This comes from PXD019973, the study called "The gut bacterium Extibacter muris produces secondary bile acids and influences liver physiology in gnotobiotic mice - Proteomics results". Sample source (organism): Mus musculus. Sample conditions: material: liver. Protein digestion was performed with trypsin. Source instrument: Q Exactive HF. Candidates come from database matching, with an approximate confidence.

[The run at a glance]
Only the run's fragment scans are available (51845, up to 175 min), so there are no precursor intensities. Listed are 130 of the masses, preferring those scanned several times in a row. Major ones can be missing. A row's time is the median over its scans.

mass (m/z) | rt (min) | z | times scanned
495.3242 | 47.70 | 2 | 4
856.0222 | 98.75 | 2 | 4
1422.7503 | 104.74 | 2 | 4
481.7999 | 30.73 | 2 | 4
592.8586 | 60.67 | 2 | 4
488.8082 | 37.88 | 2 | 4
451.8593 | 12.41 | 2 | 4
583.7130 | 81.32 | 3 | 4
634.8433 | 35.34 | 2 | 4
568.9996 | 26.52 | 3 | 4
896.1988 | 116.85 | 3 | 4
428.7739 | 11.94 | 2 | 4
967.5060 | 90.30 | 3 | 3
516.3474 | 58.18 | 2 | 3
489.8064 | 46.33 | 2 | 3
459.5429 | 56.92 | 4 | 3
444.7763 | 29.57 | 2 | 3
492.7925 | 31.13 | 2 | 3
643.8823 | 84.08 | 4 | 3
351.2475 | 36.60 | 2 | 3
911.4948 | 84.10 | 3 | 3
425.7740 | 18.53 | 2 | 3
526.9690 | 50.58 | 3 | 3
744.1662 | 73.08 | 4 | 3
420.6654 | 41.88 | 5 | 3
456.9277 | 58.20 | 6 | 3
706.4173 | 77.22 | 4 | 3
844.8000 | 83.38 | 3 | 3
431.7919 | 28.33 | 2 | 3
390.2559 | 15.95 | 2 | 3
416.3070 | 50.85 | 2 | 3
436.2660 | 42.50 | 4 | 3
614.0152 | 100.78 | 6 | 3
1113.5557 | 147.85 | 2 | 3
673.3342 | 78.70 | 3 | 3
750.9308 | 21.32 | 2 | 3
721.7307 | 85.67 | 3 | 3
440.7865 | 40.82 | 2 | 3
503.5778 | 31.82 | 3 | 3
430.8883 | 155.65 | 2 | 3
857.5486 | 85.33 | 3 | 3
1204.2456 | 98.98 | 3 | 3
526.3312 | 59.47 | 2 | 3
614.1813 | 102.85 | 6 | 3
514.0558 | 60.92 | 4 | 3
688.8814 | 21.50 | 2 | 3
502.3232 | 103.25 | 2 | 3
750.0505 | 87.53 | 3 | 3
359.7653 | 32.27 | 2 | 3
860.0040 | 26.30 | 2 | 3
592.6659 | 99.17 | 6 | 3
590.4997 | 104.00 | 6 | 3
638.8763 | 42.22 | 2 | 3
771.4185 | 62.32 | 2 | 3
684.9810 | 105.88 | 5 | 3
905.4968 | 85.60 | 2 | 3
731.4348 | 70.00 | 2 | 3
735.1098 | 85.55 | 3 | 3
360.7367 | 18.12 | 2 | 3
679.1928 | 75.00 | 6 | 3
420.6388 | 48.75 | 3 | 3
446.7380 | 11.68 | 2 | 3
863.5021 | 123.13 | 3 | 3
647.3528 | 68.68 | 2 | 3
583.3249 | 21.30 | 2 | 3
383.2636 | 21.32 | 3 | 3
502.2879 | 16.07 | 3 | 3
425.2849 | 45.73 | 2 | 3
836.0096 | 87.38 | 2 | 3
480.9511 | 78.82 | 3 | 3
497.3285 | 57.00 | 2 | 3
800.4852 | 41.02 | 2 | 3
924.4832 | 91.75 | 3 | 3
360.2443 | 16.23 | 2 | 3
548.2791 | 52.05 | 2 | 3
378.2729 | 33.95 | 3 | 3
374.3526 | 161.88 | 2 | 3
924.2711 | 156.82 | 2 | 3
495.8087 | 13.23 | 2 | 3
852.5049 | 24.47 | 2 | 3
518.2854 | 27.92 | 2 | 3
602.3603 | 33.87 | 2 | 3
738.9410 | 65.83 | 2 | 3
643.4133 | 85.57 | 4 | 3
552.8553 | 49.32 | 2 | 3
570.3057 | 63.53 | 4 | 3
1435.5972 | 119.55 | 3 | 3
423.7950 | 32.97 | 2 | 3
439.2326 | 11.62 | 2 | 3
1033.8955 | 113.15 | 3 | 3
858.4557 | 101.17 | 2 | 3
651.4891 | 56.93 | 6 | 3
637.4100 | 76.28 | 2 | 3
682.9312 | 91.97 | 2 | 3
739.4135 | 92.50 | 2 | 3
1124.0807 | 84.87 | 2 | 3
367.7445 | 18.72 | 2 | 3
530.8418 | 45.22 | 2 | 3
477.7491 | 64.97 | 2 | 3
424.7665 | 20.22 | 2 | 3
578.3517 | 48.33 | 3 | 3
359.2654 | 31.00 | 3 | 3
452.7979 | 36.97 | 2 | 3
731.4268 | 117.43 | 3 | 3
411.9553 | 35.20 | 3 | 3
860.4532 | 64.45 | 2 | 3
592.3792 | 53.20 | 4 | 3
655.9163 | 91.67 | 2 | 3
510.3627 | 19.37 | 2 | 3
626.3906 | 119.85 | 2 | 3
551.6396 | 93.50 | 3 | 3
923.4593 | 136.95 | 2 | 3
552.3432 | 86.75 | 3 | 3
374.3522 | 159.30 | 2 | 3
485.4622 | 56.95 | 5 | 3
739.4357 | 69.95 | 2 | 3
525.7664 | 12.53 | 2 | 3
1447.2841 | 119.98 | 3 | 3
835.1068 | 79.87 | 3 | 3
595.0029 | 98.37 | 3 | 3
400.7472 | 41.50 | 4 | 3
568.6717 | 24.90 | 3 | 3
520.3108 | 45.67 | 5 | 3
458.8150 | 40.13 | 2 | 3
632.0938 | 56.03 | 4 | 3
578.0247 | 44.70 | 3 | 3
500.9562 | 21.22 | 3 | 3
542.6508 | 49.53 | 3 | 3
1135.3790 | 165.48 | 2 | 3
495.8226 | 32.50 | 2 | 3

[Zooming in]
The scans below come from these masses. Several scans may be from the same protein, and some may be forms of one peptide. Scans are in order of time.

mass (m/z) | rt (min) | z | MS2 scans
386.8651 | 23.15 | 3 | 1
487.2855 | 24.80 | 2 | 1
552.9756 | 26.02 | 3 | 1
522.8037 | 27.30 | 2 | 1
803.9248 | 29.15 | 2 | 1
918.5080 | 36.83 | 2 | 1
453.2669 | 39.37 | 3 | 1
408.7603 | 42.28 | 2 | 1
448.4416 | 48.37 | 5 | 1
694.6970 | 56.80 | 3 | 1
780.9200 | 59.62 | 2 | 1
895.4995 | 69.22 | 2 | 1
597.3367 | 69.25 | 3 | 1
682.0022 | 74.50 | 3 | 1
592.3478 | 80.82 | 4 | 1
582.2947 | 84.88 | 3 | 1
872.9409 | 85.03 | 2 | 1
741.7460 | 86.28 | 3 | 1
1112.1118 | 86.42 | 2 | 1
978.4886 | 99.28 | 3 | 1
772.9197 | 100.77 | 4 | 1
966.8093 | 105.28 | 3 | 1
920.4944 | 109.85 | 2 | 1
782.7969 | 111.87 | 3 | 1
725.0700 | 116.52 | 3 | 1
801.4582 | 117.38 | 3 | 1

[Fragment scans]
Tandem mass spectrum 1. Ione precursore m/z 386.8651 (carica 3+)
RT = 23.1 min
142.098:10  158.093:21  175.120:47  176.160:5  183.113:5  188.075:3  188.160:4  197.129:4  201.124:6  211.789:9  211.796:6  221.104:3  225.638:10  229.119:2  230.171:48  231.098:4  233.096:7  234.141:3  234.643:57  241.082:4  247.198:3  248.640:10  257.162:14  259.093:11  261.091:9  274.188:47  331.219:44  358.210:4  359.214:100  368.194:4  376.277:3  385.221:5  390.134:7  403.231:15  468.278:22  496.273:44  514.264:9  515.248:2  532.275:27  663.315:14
Interpretation: (tmt)-EHMEEVR
Chance of being right: 0.99
Also possible: none found
Protein: Apolipoprotein E (Apoe, P08226)
Marked peaks: y1-17 = 158.093 | y1 = 175.120 | int(EV-28) = 201.124 | int(EV) = 229.119 | tag ion = 230.171 | int(EE-28) = 231.098 | int(ME-28) = 233.096 | int(EE-18) = 241.082 | b2^2+ = 248.640 | y2-17 = 257.162 | int(EE) = 259.093 | int(ME) = 261.091 | y2 = 274.188 | a1 = 331.219 | b1 = 359.214 | y3-18 = 385.221 | int(MEE) = 390.134 | y3 = 403.231 | a2 = 468.278 | b2 = 496.273 | y4-18 = 514.264 | y4-17 = 515.248 | y4 = 532.275 | y5 = 663.315

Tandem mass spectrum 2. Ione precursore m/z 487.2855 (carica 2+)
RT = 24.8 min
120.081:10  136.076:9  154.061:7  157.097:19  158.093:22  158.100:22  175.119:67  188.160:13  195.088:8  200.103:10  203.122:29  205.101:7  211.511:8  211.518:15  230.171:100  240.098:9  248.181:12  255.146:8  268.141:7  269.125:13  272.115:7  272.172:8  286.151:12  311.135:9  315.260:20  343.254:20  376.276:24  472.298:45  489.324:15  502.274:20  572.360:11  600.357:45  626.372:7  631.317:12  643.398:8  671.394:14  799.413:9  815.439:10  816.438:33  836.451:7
Interpretation: (tmt)-ELQAGAR
Chance of being right: 0.40
Also possible: (tmt)-LEQAGAR 0.15
The peaks leave doubt about the order of one residue pair.
Protein: Vitelline membrane outer layer protein 1 homolog (Vmo1, Q5SXG7), if the peptide is right
Marked peaks (first sequence): y1-17 = 158.093 | y1 = 175.119 | int(AGA) = 200.103 | tag ion = 230.171 | y3-17 = 286.151 | b2 = 472.298 | y5 = 502.274 | a3 = 572.360 | b3 = 600.357 | a4 = 643.398 | b4 = 671.394

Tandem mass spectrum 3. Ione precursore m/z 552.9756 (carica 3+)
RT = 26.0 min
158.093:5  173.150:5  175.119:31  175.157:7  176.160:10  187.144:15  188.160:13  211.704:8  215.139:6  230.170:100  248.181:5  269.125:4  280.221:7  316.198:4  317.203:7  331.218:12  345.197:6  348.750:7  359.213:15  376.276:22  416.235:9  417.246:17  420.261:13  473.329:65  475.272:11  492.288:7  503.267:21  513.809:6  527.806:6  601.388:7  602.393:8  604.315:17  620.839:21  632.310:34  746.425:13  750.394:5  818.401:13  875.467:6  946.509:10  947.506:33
Interpretation: (tmt)-K(tmt)HDSGAADLER
Chance of being right: 0.99
Also possible: none found
Protein: Huntingtin-interacting protein K (Hypk, Q9CR41)
Marked peaks: y1-17 = 158.093 | y1 = 175.119 | tag ion = 230.170 | y3 = 417.246 | b3^2+ = 420.261 | b5^2+ = 492.288 | b6^2+ = 527.806 | b8^2+ = 620.839 | y8 = 818.401

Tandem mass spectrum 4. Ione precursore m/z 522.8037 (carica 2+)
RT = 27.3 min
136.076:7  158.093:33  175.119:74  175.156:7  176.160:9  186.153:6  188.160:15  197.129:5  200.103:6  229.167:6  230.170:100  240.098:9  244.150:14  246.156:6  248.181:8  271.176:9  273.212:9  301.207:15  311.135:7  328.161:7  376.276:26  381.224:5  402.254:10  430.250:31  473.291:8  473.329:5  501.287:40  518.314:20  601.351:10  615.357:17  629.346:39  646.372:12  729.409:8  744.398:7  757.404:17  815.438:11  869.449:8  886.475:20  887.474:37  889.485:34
Interpretation: (tmt)-AEAQQLR
Chance of being right: 0.99
Also possible: none found
Protein: Hsp90 co-chaperone Cdc37 (Cdc37, Q61081)
Marked peaks: y1-17 = 158.093 | y1 = 175.119 | int(AQ) = 200.103 | tag ion = 230.170 | y2-17 = 271.176 | a1 = 273.212 | b1 = 301.207 | int(AQQ) = 328.161 | a2 = 402.254 | b2 = 430.250 | a3 = 473.291 | b3 = 501.287 | a4 = 601.351 | y5 = 615.357 | b4 = 629.346 | a5 = 729.409 | y6 = 744.398 | b5 = 757.404

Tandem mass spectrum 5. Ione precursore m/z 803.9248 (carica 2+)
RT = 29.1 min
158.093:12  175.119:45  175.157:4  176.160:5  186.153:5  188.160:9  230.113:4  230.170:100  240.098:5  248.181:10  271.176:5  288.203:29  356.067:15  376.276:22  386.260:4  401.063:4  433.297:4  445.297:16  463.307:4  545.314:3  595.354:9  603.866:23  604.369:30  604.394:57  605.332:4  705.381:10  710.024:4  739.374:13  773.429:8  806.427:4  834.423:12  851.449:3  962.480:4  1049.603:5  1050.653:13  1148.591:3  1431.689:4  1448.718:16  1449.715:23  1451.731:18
Interpretation: SK(tmt)MEEQTQQIR
Chance of being right: 0.99
Also possible: none found
Protein: Apolipoprotein E (Apoe, P08226)
Marked peaks: y1-17 = 158.093 | y1 = 175.119 | tag ion = 230.170 | y2-17 = 271.176 | y2 = 288.203 | b2 = 445.297 | b4 = 705.381 | y6 = 773.429 | a5 = 806.427 | b5 = 834.423 | b6 = 962.480

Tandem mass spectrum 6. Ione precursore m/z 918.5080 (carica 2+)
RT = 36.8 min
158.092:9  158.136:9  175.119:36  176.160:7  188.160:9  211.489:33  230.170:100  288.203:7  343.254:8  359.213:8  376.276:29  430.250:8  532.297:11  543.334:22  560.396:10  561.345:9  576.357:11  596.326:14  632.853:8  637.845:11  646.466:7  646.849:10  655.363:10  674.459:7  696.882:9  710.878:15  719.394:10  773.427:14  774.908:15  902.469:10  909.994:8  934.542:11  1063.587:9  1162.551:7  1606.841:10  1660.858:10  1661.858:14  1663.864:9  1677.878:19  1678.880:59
Against scan 5, this peptide measures about 229.17 Da heavier. Recurring here: that scan's y1, y2 and y6. Shifted by that mass: scan 5's b2 to 674.459, b4 to 934.542, b5 to 1063.587.
Interpretation: (tmt)-SK(tmt)MEEQTQQIR
Chance of being right: 0.99
Also possible: none found
Protein: Apolipoprotein E (Apoe, P08226)
Marked peaks: y1-17 = 158.092 | y1 = 175.119 | tag ion = 230.170 | y2 = 288.203 | b5^2+ = 532.297 | b6^2+ = 596.326 | b7-18^2+ = 637.845 | a2 = 646.466 | b7^2+ = 646.849 | b2 = 674.459 | b8^2+ = 710.878 | y6 = 773.427 | b9^2+ = 774.908 | y7 = 902.469 | p-17^2+ = 909.994 | b4 = 934.542 | b5 = 1063.587 | y9 = 1162.551

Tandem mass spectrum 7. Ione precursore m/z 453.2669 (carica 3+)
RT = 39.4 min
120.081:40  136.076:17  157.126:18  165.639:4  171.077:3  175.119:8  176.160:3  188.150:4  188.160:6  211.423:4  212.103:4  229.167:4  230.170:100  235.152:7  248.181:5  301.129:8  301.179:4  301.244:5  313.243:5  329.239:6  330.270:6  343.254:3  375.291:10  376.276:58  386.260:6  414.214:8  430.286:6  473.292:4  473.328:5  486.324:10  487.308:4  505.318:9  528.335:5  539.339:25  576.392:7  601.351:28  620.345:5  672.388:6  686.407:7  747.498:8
Interpretation: K(tmt)QDAFYK(tmt)
Chance of being right: 0.70
Also possible: none found
Protein: MICOS complex subunit Mic19 (Chchd3, Q9CRB9), if the peptide is right
Marked peaks: immonium F = 120.081 | immonium Y = 136.076 | tag ion = 230.170 | b2-17^2+ = 235.152 | b3^2+ = 301.179 | a1 = 330.270 | y1 = 376.276 | b2 = 486.324 | y2 = 539.339 | b3 = 601.351 | b4 = 672.388 | y3 = 686.407

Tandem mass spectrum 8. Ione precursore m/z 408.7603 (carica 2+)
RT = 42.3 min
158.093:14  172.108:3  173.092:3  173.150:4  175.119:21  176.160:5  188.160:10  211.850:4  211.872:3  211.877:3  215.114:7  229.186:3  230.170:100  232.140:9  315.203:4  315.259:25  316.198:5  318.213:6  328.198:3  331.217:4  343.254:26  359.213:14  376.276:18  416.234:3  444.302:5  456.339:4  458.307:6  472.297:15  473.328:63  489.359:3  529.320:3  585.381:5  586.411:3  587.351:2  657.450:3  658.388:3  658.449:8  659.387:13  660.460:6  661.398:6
Interpretation: unidentified

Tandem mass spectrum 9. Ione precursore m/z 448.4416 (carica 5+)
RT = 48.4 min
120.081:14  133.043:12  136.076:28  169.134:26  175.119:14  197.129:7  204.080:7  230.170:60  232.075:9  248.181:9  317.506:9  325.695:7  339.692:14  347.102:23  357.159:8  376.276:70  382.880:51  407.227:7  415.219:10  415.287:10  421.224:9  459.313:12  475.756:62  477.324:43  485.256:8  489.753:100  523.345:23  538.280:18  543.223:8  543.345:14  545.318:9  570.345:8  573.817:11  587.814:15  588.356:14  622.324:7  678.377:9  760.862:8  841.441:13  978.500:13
Interpretation: (tmt)-RYEYHPVC(cam)ADLQTK(tmt)
Chance of being right: 0.99
Also possible: none found
Protein: MICOS complex subunit Mic19 (Chchd3, Q9CRB9)
Marked peaks: immonium C(cam) = 133.043 | immonium Y = 136.076 | int(PV-28) = 169.134 | int(PV) = 197.129 | int(C(cam)A-28) = 204.080 | tag ion = 230.170 | int(C(cam)A) = 232.075 | b3^2+ = 339.692 | int(C(cam)AD) = 347.102 | int(PVC(cam)) = 357.159 | y1 = 376.276 | b4^2+ = 421.224 | y2-18 = 459.313 | y2 = 477.324 | b5^2+ = 489.753 | b6^2+ = 538.280 | int(PVC(cam)AD) = 543.223 | b7^2+ = 587.814 | y3-17 = 588.356 | b3 = 678.377 | b10^2+ = 760.862 | b4 = 841.441 | b5 = 978.500

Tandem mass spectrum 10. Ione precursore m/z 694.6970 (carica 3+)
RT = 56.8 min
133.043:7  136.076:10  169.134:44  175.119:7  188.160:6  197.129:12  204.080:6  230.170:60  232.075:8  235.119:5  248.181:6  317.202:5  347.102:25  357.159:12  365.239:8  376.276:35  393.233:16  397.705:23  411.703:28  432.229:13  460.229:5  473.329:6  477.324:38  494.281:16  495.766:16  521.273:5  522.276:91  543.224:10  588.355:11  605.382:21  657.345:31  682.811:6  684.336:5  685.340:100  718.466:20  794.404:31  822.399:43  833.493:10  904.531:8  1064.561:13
Relative to scan 9, this peptide measures about 156.10 Da lighter. The peaks in common include that scan's y1 and y2. Moved by the same mass, divided by the ion's charge: that scan's b3 to 522.276 (b2 here), b4 to 685.340 (b3 here), b5 to 822.399 (b4 here), b5^2+ to 411.703 (b4^2+ here), b6^2+ to 460.229 (b5^2+ here).
Interpretation: (tmt)-YEYHPVC(cam)ADLQTK(tmt)
Chance of being right: 0.99
Also possible: none found
Protein: MICOS complex subunit Mic19 (Chchd3, Q9CRB9)
Marked peaks: immonium C(cam) = 133.043 | immonium Y = 136.076 | int(PV-28) = 169.134 | int(PV) = 197.129 | int(C(cam)A-28) = 204.080 | tag ion = 230.170 | int(C(cam)A) = 232.075 | int(HP) = 235.119 | int(C(cam)AD) = 347.102 | int(PVC(cam)) = 357.159 | a1 = 365.239 | y1 = 376.276 | b1 = 393.233 | b4^2+ = 411.703 | b5^2+ = 460.229 | y2 = 477.324 | a2 = 494.281 | b2 = 522.276 | int(PVC(cam)AD) = 543.224 | y3-17 = 588.355 | y3 = 605.382 | a3 = 657.345 | b9^2+ = 682.811 | b3 = 685.340 | y4 = 718.466 | a4 = 794.404 | b4 = 822.399 | y5 = 833.493 | y6 = 904.531 | y7 = 1064.561

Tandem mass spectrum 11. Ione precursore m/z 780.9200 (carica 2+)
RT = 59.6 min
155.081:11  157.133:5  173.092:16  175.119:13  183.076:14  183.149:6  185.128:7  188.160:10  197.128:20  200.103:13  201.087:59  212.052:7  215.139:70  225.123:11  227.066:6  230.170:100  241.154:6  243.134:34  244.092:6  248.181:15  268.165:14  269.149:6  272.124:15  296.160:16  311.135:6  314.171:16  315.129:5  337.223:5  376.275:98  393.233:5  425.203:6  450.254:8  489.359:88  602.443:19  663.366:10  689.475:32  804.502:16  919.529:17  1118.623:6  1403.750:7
Interpretation: ELAEAQDDSILK(tmt)
Chance of being right: 0.99
Also possible: none found
Protein: ATP synthase F(0) complex subunit e, mitochondrial (Atp5me, Q06185)
Marked peaks: int(LA-28) = 157.133 | int(AE-28) = 173.092 | int(AE-18) = 183.076 | int(LA) = 185.128 | int(AQ) = 200.103 | int(AE) = 201.087 | a2 = 215.139 | b2-18 = 225.123 | tag ion = 230.170 | b2 = 243.134 | int(QD) = 244.092 | int(AEA) = 272.124 | b3-18 = 296.160 | b3 = 314.171 | int(AQD) = 315.129 | y1 = 376.275 | b4-18 = 425.203 | y2 = 489.359 | y3 = 602.443 | y4 = 689.475 | y5 = 804.502 | y6 = 919.529 | y8 = 1118.623

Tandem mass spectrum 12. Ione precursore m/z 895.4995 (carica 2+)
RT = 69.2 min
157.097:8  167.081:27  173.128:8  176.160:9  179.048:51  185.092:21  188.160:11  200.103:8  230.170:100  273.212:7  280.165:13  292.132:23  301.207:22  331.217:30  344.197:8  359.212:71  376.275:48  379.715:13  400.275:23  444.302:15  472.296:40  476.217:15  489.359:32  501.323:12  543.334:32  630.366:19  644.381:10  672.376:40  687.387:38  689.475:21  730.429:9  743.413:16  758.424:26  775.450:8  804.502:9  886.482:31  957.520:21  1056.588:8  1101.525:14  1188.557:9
Compared with scan 11, this peptide measures about 229.16 Da heavier. Recurring here: scan 11's y1, y2, y4 and y5. Shifted by that mass: that scan's b2 to 472.296, b3 to 543.334.
Interpretation: (tmt)-ELAEAQDDSILK(tmt)
Chance of being right: 0.99
Also possible: none found
Protein: ATP synthase F(0) complex subunit e, mitochondrial (Atp5me, Q06185)
Marked peaks: int(AQ) = 200.103 | tag ion = 230.170 | a1 = 331.217 | b1 = 359.212 | y1 = 376.275 | a2 = 444.302 | b2 = 472.296 | y2 = 489.359 | b3 = 543.334 | a4 = 644.381 | b4 = 672.376 | y4 = 689.475 | b5 = 743.413 | y5 = 804.502 | b8 = 1101.525 | b9 = 1188.557

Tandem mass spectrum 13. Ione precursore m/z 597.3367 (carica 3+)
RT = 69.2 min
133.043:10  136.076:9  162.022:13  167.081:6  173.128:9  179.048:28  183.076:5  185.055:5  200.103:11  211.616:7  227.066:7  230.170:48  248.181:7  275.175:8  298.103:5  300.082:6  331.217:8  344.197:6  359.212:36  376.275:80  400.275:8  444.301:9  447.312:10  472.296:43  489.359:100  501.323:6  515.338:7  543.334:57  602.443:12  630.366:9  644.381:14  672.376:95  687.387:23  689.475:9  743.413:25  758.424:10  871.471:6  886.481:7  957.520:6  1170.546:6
Same neutral mass as scan 12, at another charge and at about the same time. Recurring here: scan 12's b1, b2, b3, b4, b5, y1, y2 and y4.
Interpretation: (tmt)-ELAEAQDDSILK(tmt)
Chance of being right: 0.99
Also possible: none found
Protein: ATP synthase F(0) complex subunit e, mitochondrial (Atp5me, Q06185)
Marked peaks: int(AQ) = 200.103 | tag ion = 230.170 | a1 = 331.217 | b1 = 359.212 | y1 = 376.275 | a2 = 444.301 | b2 = 472.296 | y2 = 489.359 | a3 = 515.338 | b3 = 543.334 | y3 = 602.443 | a4 = 644.381 | b4 = 672.376 | y4 = 689.475 | b5 = 743.413 | b6 = 871.471 | b9-18 = 1170.546

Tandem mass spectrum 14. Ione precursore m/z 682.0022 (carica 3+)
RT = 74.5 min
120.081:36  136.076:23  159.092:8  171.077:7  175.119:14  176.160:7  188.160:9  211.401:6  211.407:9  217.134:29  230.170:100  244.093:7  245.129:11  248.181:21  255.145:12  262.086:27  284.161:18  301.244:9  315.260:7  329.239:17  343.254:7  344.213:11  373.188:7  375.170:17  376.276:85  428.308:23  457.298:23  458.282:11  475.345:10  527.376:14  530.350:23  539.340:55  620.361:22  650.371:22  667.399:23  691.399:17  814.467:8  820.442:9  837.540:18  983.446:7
Interpretation: TC(cam)LLNETGDEPFQYK(tmt)
Chance of being right: 0.90
Also possible: none found
Protein: Glutamine synthetase (Glul, P15105)
Marked peaks: immonium F = 120.081 | immonium Y = 136.076 | tag ion = 230.170 | b2 = 262.086 | int(PFQ) = 373.188 | b3 = 375.170 | y1 = 376.276 | y2 = 539.340 | y3-17 = 650.371 | y3 = 667.399 | y4 = 814.467

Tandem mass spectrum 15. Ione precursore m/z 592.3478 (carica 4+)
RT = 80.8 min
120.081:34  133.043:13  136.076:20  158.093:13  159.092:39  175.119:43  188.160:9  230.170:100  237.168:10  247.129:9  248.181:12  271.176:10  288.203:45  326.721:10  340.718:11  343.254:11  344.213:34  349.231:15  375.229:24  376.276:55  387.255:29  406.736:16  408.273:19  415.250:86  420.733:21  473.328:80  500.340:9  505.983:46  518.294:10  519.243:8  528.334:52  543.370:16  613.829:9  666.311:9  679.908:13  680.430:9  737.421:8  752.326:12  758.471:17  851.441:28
Interpretation: (tmt)-LK(tmt)DK(tmt)EVDFWTELR
Chance of being right: 0.99
Also possible: none found
Protein: Liver carboxylesterase 1 (Ces1, Q8VCC2)
Marked peaks: immonium F = 120.081 | y1-17 = 158.093 | immonium W = 159.092 | y1 = 175.119 | tag ion = 230.170 | y2-17 = 271.176 | y2 = 288.203 | b1 = 343.254 | b3^2+ = 408.273 | b7^3+ = 505.983 | y4 = 518.294 | b7^2+ = 758.471 | y6 = 851.441

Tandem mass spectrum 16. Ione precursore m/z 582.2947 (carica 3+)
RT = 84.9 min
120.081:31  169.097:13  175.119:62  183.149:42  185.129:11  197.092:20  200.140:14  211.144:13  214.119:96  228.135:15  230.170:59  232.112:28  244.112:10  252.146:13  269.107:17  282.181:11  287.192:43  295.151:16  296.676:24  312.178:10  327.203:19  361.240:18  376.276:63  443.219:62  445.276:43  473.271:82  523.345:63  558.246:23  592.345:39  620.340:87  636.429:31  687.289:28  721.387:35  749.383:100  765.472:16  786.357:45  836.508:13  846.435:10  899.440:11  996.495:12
Interpretation: (tmt)-GWFEPIVEDMHR
Chance of being right: 0.99
Also possible: none found
Protein: Apolipoprotein E (Apoe, P08226)
Marked peaks: immonium F = 120.081 | y1 = 175.119 | int(PI-28) = 183.149 | int(PI) = 211.144 | tag ion = 230.170 | int(MH) = 269.107 | b1 = 287.192 | y2-17 = 295.151 | y2 = 312.178 | y3 = 443.219 | a2 = 445.276 | b2 = 473.271 | y4 = 558.246 | a3 = 592.345 | b3 = 620.340 | y5 = 687.289 | a4 = 721.387 | b4 = 749.383 | y6 = 786.357 | b5 = 846.435 | y7 = 899.440 | y8 = 996.495

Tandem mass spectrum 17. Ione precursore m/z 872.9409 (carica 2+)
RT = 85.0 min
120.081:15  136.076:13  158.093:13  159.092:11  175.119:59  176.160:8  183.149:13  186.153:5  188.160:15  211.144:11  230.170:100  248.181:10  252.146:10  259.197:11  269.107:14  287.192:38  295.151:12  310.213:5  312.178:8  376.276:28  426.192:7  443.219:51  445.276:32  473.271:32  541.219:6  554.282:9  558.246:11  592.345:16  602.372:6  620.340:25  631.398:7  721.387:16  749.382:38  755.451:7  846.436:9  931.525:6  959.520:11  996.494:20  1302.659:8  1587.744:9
The same neutral mass as scan 16, in a different charge state and at about the same time. The peaks in common include scan 16's b3, b4, b5, y1, y2, y3, y4 and y8.
Interpretation: (tmt)-GWFEPIVEDMHR
Chance of being right: 0.99
Also possible: none found
Protein: Apolipoprotein E (Apoe, P08226)
Marked peaks: immonium F = 120.081 | y1-17 = 158.093 | immonium W = 159.092 | y1 = 175.119 | int(PI-28) = 183.149 | int(PI) = 211.144 | tag ion = 230.170 | a1 = 259.197 | int(MH) = 269.107 | b1 = 287.192 | y2-17 = 295.151 | int(PIV) = 310.213 | y2 = 312.178 | y3-17 = 426.192 | y3 = 443.219 | a2 = 445.276 | b2 = 473.271 | y4-17 = 541.219 | int(PIVED) = 554.282 | y4 = 558.246 | a3 = 592.345 | b3 = 620.340 | a4 = 721.387 | b4 = 749.382 | b5 = 846.436 | a6 = 931.525 | b6 = 959.520 | y8 = 996.494 | b9 = 1302.659

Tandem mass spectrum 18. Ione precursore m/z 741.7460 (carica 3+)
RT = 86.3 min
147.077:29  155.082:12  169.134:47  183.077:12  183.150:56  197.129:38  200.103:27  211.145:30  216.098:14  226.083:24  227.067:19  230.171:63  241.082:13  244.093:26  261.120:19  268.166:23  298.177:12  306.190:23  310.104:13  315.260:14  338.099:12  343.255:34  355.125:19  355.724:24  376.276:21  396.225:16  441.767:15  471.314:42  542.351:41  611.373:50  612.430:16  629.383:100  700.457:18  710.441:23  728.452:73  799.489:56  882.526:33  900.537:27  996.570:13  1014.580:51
Interpretation: (tmt)-IQASVATNPIITPVAQENQ
Chance of being right: 0.99
Also possible: none found
Protein: Apolipoprotein E (Apoe, P08226)
Marked peaks: y1 = 147.077 | int(PV-28) = 169.134 | int(PI-28) = 183.150 | int(PV) = 197.129 | int(QA) = 200.103 | int(PI) = 211.145 | int(TN) = 216.098 | tag ion = 230.171 | y2-17 = 244.093 | y2 = 261.120 | int(PVA) = 268.166 | int(TPV) = 298.177 | a1 = 315.260 | b1 = 343.255 | int(PVAQ) = 396.225 | b2 = 471.314 | b3 = 542.351 | b4-18 = 611.373 | b4 = 629.383 | a5 = 700.457 | b5-18 = 710.441 | b5 = 728.452 | b6 = 799.489 | b7-18 = 882.526 | b7 = 900.537 | b8-18 = 996.570 | b8 = 1014.580

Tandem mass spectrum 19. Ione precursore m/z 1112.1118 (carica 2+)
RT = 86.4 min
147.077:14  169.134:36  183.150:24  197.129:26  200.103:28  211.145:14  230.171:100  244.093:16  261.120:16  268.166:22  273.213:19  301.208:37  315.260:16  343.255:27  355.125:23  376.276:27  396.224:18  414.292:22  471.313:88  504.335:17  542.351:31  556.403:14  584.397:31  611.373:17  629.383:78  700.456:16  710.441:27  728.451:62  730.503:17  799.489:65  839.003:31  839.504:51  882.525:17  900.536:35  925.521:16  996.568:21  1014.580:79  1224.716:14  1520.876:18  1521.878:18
The same neutral mass as scan 18, in a different charge state and at about the same time. The peaks in common include scan 18's b3, b4, b5, b6, b7, b8, y1 and y2.
Interpretation: (tmt)-IQASVATNPIITPVAQENQ
Chance of being right: 0.99
Also possible: none found
Protein: Apolipoprotein E (Apoe, P08226)
Marked peaks: y1 = 147.077 | int(PV-28) = 169.134 | int(PI-28) = 183.150 | int(PV) = 197.129 | int(QA) = 200.103 | int(PI) = 211.145 | tag ion = 230.171 | y2-17 = 244.093 | y2 = 261.120 | int(PVA) = 268.166 | a1 = 315.260 | b1 = 343.255 | int(PVAQ) = 396.224 | b2 = 471.313 | b3 = 542.351 | b4-18 = 611.373 | b4 = 629.383 | a5 = 700.456 | b5-18 = 710.441 | b5 = 728.451 | b6 = 799.489 | b7-18 = 882.525 | b7 = 900.536 | b8-18 = 996.568 | b8 = 1014.580 | b10 = 1224.716

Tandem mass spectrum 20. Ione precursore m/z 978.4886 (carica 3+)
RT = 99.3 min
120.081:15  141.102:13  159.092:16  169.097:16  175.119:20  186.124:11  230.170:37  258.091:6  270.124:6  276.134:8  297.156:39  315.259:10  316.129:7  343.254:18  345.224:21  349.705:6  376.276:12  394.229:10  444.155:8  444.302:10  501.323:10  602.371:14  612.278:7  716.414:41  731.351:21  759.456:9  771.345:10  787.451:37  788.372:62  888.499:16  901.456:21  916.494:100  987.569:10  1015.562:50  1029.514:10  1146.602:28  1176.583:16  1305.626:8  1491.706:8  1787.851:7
Interpretation: (tmt)-ITGTNAEVMPAQWEFQIGPC(cam)EGIR
Chance of being right: 0.99
Also possible: none found
Protein: Glutamine synthetase (Glul, P15105)
Marked peaks: immonium F = 120.081 | int(PA-28) = 141.102 | immonium W = 159.092 | int(PA) = 169.097 | y1 = 175.119 | tag ion = 230.170 | int(PC(cam)) = 258.091 | int(FQ) = 276.134 | int(PAQ) = 297.156 | a1 = 315.259 | int(WE) = 316.129 | b1 = 343.254 | y3 = 345.224 | int(GPC(cam)E) = 444.155 | b2 = 444.302 | b3 = 501.323 | b4 = 602.371 | int(PAQWE) = 612.278 | b5 = 716.414 | y6 = 731.351 | a6 = 759.456 | y7-17 = 771.345 | b6 = 787.451 | y7 = 788.372 | a7 = 888.499 | y8 = 901.456 | b7 = 916.494 | a8 = 987.569 | b8 = 1015.562 | y9 = 1029.514 | b9 = 1146.602 | y10 = 1176.583 | y11 = 1305.626 | y12 = 1491.706 | y15 = 1787.851

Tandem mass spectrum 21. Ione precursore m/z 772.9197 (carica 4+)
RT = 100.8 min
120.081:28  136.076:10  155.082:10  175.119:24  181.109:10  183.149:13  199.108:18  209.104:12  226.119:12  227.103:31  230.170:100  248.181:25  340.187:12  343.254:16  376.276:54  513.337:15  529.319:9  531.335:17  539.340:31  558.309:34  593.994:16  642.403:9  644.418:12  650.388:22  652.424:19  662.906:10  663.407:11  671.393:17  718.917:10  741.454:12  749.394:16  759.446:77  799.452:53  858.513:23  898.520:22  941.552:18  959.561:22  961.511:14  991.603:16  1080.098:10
Interpretation: (tmt)-LSTLDVTHAPLVDK(tmt)FWQFGGNER
Chance of being right: 0.90
Also possible: none found
Protein: Glycine N-acyltransferase-like protein (Gm4952, Q5FW57)
Marked peaks: immonium F = 120.081 | y1 = 175.119 | tag ion = 230.170 | b1 = 343.254 | b3 = 531.335 | b4 = 644.418 | b14^3+ = 650.388 | y10^2+ = 749.394 | b5 = 759.446 | b6 = 858.513 | b7-18 = 941.552 | b7 = 959.561 | y14^2+ = 961.511

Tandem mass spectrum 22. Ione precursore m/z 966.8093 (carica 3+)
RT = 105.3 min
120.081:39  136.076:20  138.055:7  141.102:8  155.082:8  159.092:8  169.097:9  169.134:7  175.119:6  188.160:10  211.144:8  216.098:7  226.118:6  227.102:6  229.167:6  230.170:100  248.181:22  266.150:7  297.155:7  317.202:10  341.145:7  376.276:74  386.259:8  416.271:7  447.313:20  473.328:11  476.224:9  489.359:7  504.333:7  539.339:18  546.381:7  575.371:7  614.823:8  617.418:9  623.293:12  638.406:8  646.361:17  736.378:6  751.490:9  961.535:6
Interpretation: unidentified

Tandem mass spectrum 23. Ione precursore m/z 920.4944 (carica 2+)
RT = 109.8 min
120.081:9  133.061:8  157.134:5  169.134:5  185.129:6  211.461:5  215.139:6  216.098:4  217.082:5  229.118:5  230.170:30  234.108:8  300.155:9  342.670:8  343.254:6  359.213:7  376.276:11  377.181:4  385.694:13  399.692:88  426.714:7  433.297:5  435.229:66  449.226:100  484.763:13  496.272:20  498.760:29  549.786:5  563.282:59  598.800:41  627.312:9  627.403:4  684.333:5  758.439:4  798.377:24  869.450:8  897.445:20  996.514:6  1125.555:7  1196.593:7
Interpretation: (tmt)-EHMGNVVEALIALTN
Chance of being right: 0.99
Also possible: none found
Protein: Huntingtin-interacting protein K (Hypk, Q9CR41)
Marked peaks: y1 = 133.061 | y2-18 = 216.098 | y2-17 = 217.082 | tag ion = 230.170 | y2 = 234.108 | int(VEA) = 300.155 | b1 = 359.213 | b2 = 496.272 | b7^2+ = 498.760 | b8^2+ = 563.282 | b9^2+ = 598.800 | b3 = 627.312 | b4 = 684.333 | b5 = 798.377 | a6 = 869.450 | b6 = 897.445 | b7 = 996.514 | b8 = 1125.555 | b9 = 1196.593

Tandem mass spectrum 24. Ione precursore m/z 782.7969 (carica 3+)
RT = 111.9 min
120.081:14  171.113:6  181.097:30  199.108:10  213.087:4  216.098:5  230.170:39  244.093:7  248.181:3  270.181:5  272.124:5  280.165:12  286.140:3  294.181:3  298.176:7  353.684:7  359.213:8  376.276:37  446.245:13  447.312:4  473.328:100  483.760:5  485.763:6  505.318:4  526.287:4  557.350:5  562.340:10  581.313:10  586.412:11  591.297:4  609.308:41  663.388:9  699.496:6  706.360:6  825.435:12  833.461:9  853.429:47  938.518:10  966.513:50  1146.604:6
Interpretation: (tmt)-ESYPFLPTVIDGVLLPK(tmt)
Chance of being right: 0.99
Also possible: none found
Protein: Liver carboxylesterase 1 (Ces1, Q8VCC2)
Marked peaks: immonium F = 120.081 | int(PT-28) = 171.113 | int(PT-18) = 181.097 | int(PT) = 199.108 | tag ion = 230.170 | int(GVL) = 270.181 | int(DGV) = 272.124 | int(PTV-18) = 280.165 | int(IDG) = 286.140 | int(PTV) = 298.176 | b1 = 359.213 | y1 = 376.276 | b2 = 446.245 | y2 = 473.328 | int(PTVID) = 526.287 | a3 = 581.313 | y3 = 586.412 | b3-18 = 591.297 | b3 = 609.308 | y4 = 699.496 | b4 = 706.360 | a5 = 825.435 | b5 = 853.429 | a6 = 938.518 | b6 = 966.513 | b8-18 = 1146.604

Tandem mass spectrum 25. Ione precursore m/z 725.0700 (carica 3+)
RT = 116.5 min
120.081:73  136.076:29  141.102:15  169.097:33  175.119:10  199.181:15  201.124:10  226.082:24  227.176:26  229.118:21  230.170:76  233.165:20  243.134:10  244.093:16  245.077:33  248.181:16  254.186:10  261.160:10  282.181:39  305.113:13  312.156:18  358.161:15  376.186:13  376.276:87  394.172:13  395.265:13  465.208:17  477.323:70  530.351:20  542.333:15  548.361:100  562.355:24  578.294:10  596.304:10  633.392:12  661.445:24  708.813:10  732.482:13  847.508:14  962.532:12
Interpretation: ENAPAIIFIDEIDAIATK(tmt)
Chance of being right: 0.90
Also possible: none found
Protein: 26S proteasome regulatory subunit 6B (Psmc4, P54775)
Marked peaks: immonium F = 120.081 | int(AP-28) = 141.102 | int(AP) = 169.097 | int(II-28) = 199.181 | int(ID-28) = 201.124 | b2-18 = 226.082 | int(II) = 227.176 | int(ID) = 229.118 | tag ion = 230.170 | int(IF-28) = 233.165 | int(EI) = 243.134 | b2 = 244.093 | int(DE) = 245.077 | int(IF) = 261.160 | int(PAI) = 282.181 | int(IDE) = 358.161 | int(FID) = 376.186 | y1 = 376.276 | b4-18 = 394.172 | int(PAII) = 395.265 | b5-18 = 465.208 | y2 = 477.323 | y3-18 = 530.351 | int(PAIIF) = 542.333 | y3 = 548.361 | b6-18 = 578.294 | b6 = 596.304 | y4 = 661.445 | y5 = 732.482 | y6 = 847.508

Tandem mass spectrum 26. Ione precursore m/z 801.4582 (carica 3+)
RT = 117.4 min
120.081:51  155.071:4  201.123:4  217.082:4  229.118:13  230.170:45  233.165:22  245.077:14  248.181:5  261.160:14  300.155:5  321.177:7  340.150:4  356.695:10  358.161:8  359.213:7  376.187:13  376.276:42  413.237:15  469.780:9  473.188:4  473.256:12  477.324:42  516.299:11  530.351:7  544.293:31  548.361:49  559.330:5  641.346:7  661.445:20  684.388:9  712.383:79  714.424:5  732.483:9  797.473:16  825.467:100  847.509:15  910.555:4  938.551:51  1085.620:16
Relative to scan 25, the neutral mass is about 229.16 Da heavier. Recurring here: that scan's y1, y2, y3, y4, y5 and y6. Moved by the same mass: that scan's b2 to 473.256, b6 to 825.467.
Interpretation: (tmt)-ENAPAIIFIDEIDAIATK(tmt)
Chance of being right: 0.99
Also possible: none found
Protein: 26S proteasome regulatory subunit 6B (Psmc4, P54775)
Marked peaks: immonium F = 120.081 | int(ID-28) = 201.123 | int(DE-28) = 217.082 | int(ID) = 229.118 | tag ion = 230.170 | int(IF-28) = 233.165 | int(DE) = 245.077 | int(IF) = 261.160 | int(IDA) = 300.155 | int(IDE-18) = 340.150 | int(IDE) = 358.161 | b1 = 359.213 | int(FID) = 376.187 | y1 = 376.276 | int(IDAI) = 413.237 | int(DEID) = 473.188 | b2 = 473.256 | y2 = 477.324 | a3 = 516.299 | y3-18 = 530.351 | b3 = 544.293 | y3 = 548.361 | b4 = 641.346 | y4 = 661.445 | a5 = 684.388 | b5 = 712.383 | y5 = 732.483 | a6 = 797.473 | b6 = 825.467 | y6 = 847.509 | a7 = 910.555 | b7 = 938.551 | b8 = 1085.620

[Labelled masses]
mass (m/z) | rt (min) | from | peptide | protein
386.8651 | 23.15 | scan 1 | (tmt)-EHMEEVR | Apoe
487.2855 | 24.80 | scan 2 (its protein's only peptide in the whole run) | (tmt)-ELQAGAR (only a guess) | Vmo1, if the peptide is right (rests on one peptide)
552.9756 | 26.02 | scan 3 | (tmt)-K(tmt)HDSGAADLER | Hypk
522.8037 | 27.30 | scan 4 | (tmt)-AEAQQLR | Cdc37
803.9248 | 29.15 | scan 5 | SK(tmt)MEEQTQQIR | Apoe
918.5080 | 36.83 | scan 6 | (tmt)-SK(tmt)MEEQTQQIR | Apoe
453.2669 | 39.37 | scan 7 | K(tmt)QDAFYK(tmt) (uncertain) | Chchd3, if the peptide is right
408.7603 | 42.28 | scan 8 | unassigned | -
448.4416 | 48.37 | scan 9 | (tmt)-RYEYHPVC(cam)ADLQTK(tmt) | Chchd3
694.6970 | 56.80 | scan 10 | (tmt)-YEYHPVC(cam)ADLQTK(tmt) | Chchd3
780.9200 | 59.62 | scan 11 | ELAEAQDDSILK(tmt) | Atp5me
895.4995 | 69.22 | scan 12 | (tmt)-ELAEAQDDSILK(tmt) | Atp5me
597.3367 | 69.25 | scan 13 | (tmt)-ELAEAQDDSILK(tmt) | Atp5me
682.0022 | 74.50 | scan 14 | TC(cam)LLNETGDEPFQYK(tmt) | Glul
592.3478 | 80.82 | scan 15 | (tmt)-LK(tmt)DK(tmt)EVDFWTELR | Ces1
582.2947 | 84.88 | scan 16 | (tmt)-GWFEPIVEDMHR | Apoe
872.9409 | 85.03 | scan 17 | (tmt)-GWFEPIVEDMHR | Apoe
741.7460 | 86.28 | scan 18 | (tmt)-IQASVATNPIITPVAQENQ | Apoe
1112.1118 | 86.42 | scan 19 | (tmt)-IQASVATNPIITPVAQENQ | Apoe
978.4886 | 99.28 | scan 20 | (tmt)-ITGTNAEVMPAQWEFQIGPC(cam)EGIR | Glul
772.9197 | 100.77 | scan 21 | (tmt)-LSTLDVTHAPLVDK(tmt)FWQFGGNER | Gm4952
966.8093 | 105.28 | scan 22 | unassigned | -
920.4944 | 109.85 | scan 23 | (tmt)-EHMGNVVEALIALTN | Hypk
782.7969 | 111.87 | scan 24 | (tmt)-ESYPFLPTVIDGVLLPK(tmt) | Ces1
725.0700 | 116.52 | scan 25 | ENAPAIIFIDEIDAIATK(tmt) | Psmc4
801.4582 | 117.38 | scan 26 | (tmt)-ENAPAIIFIDEIDAIATK(tmt) | Psmc4

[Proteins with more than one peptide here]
- Scans 1, 5, 6, 16, 17, 18 and 19: 4 peptides of Apolipoprotein E (Apoe, P08226). These scans cover residues 244-261, 273-284 and 293-311 of its 311 residues.
- Scans 3 and 23: 2 peptides of Huntingtin-interacting protein K (Hypk, Q9CR41). These scans cover residues 27-37 and 107-121 of its 121 residues.
- Scans 9 and 10: 2 peptides of MICOS complex subunit Mic19 (Chchd3, Q9CRB9). These scans cover residues 176-189 of its 227 residues. Scan 7 may belong here too.
- Scans 14 and 20: 2 peptides of Glutamine synthetase (Glul, P15105). These scans cover residues 190-213 and 358-372 of its 373 residues.
- Scans 15 and 24: 2 peptides of Liver carboxylesterase 1 (Ces1, Q8VCC2). These scans cover residues 313-329 and 537-549 of its 565 residues.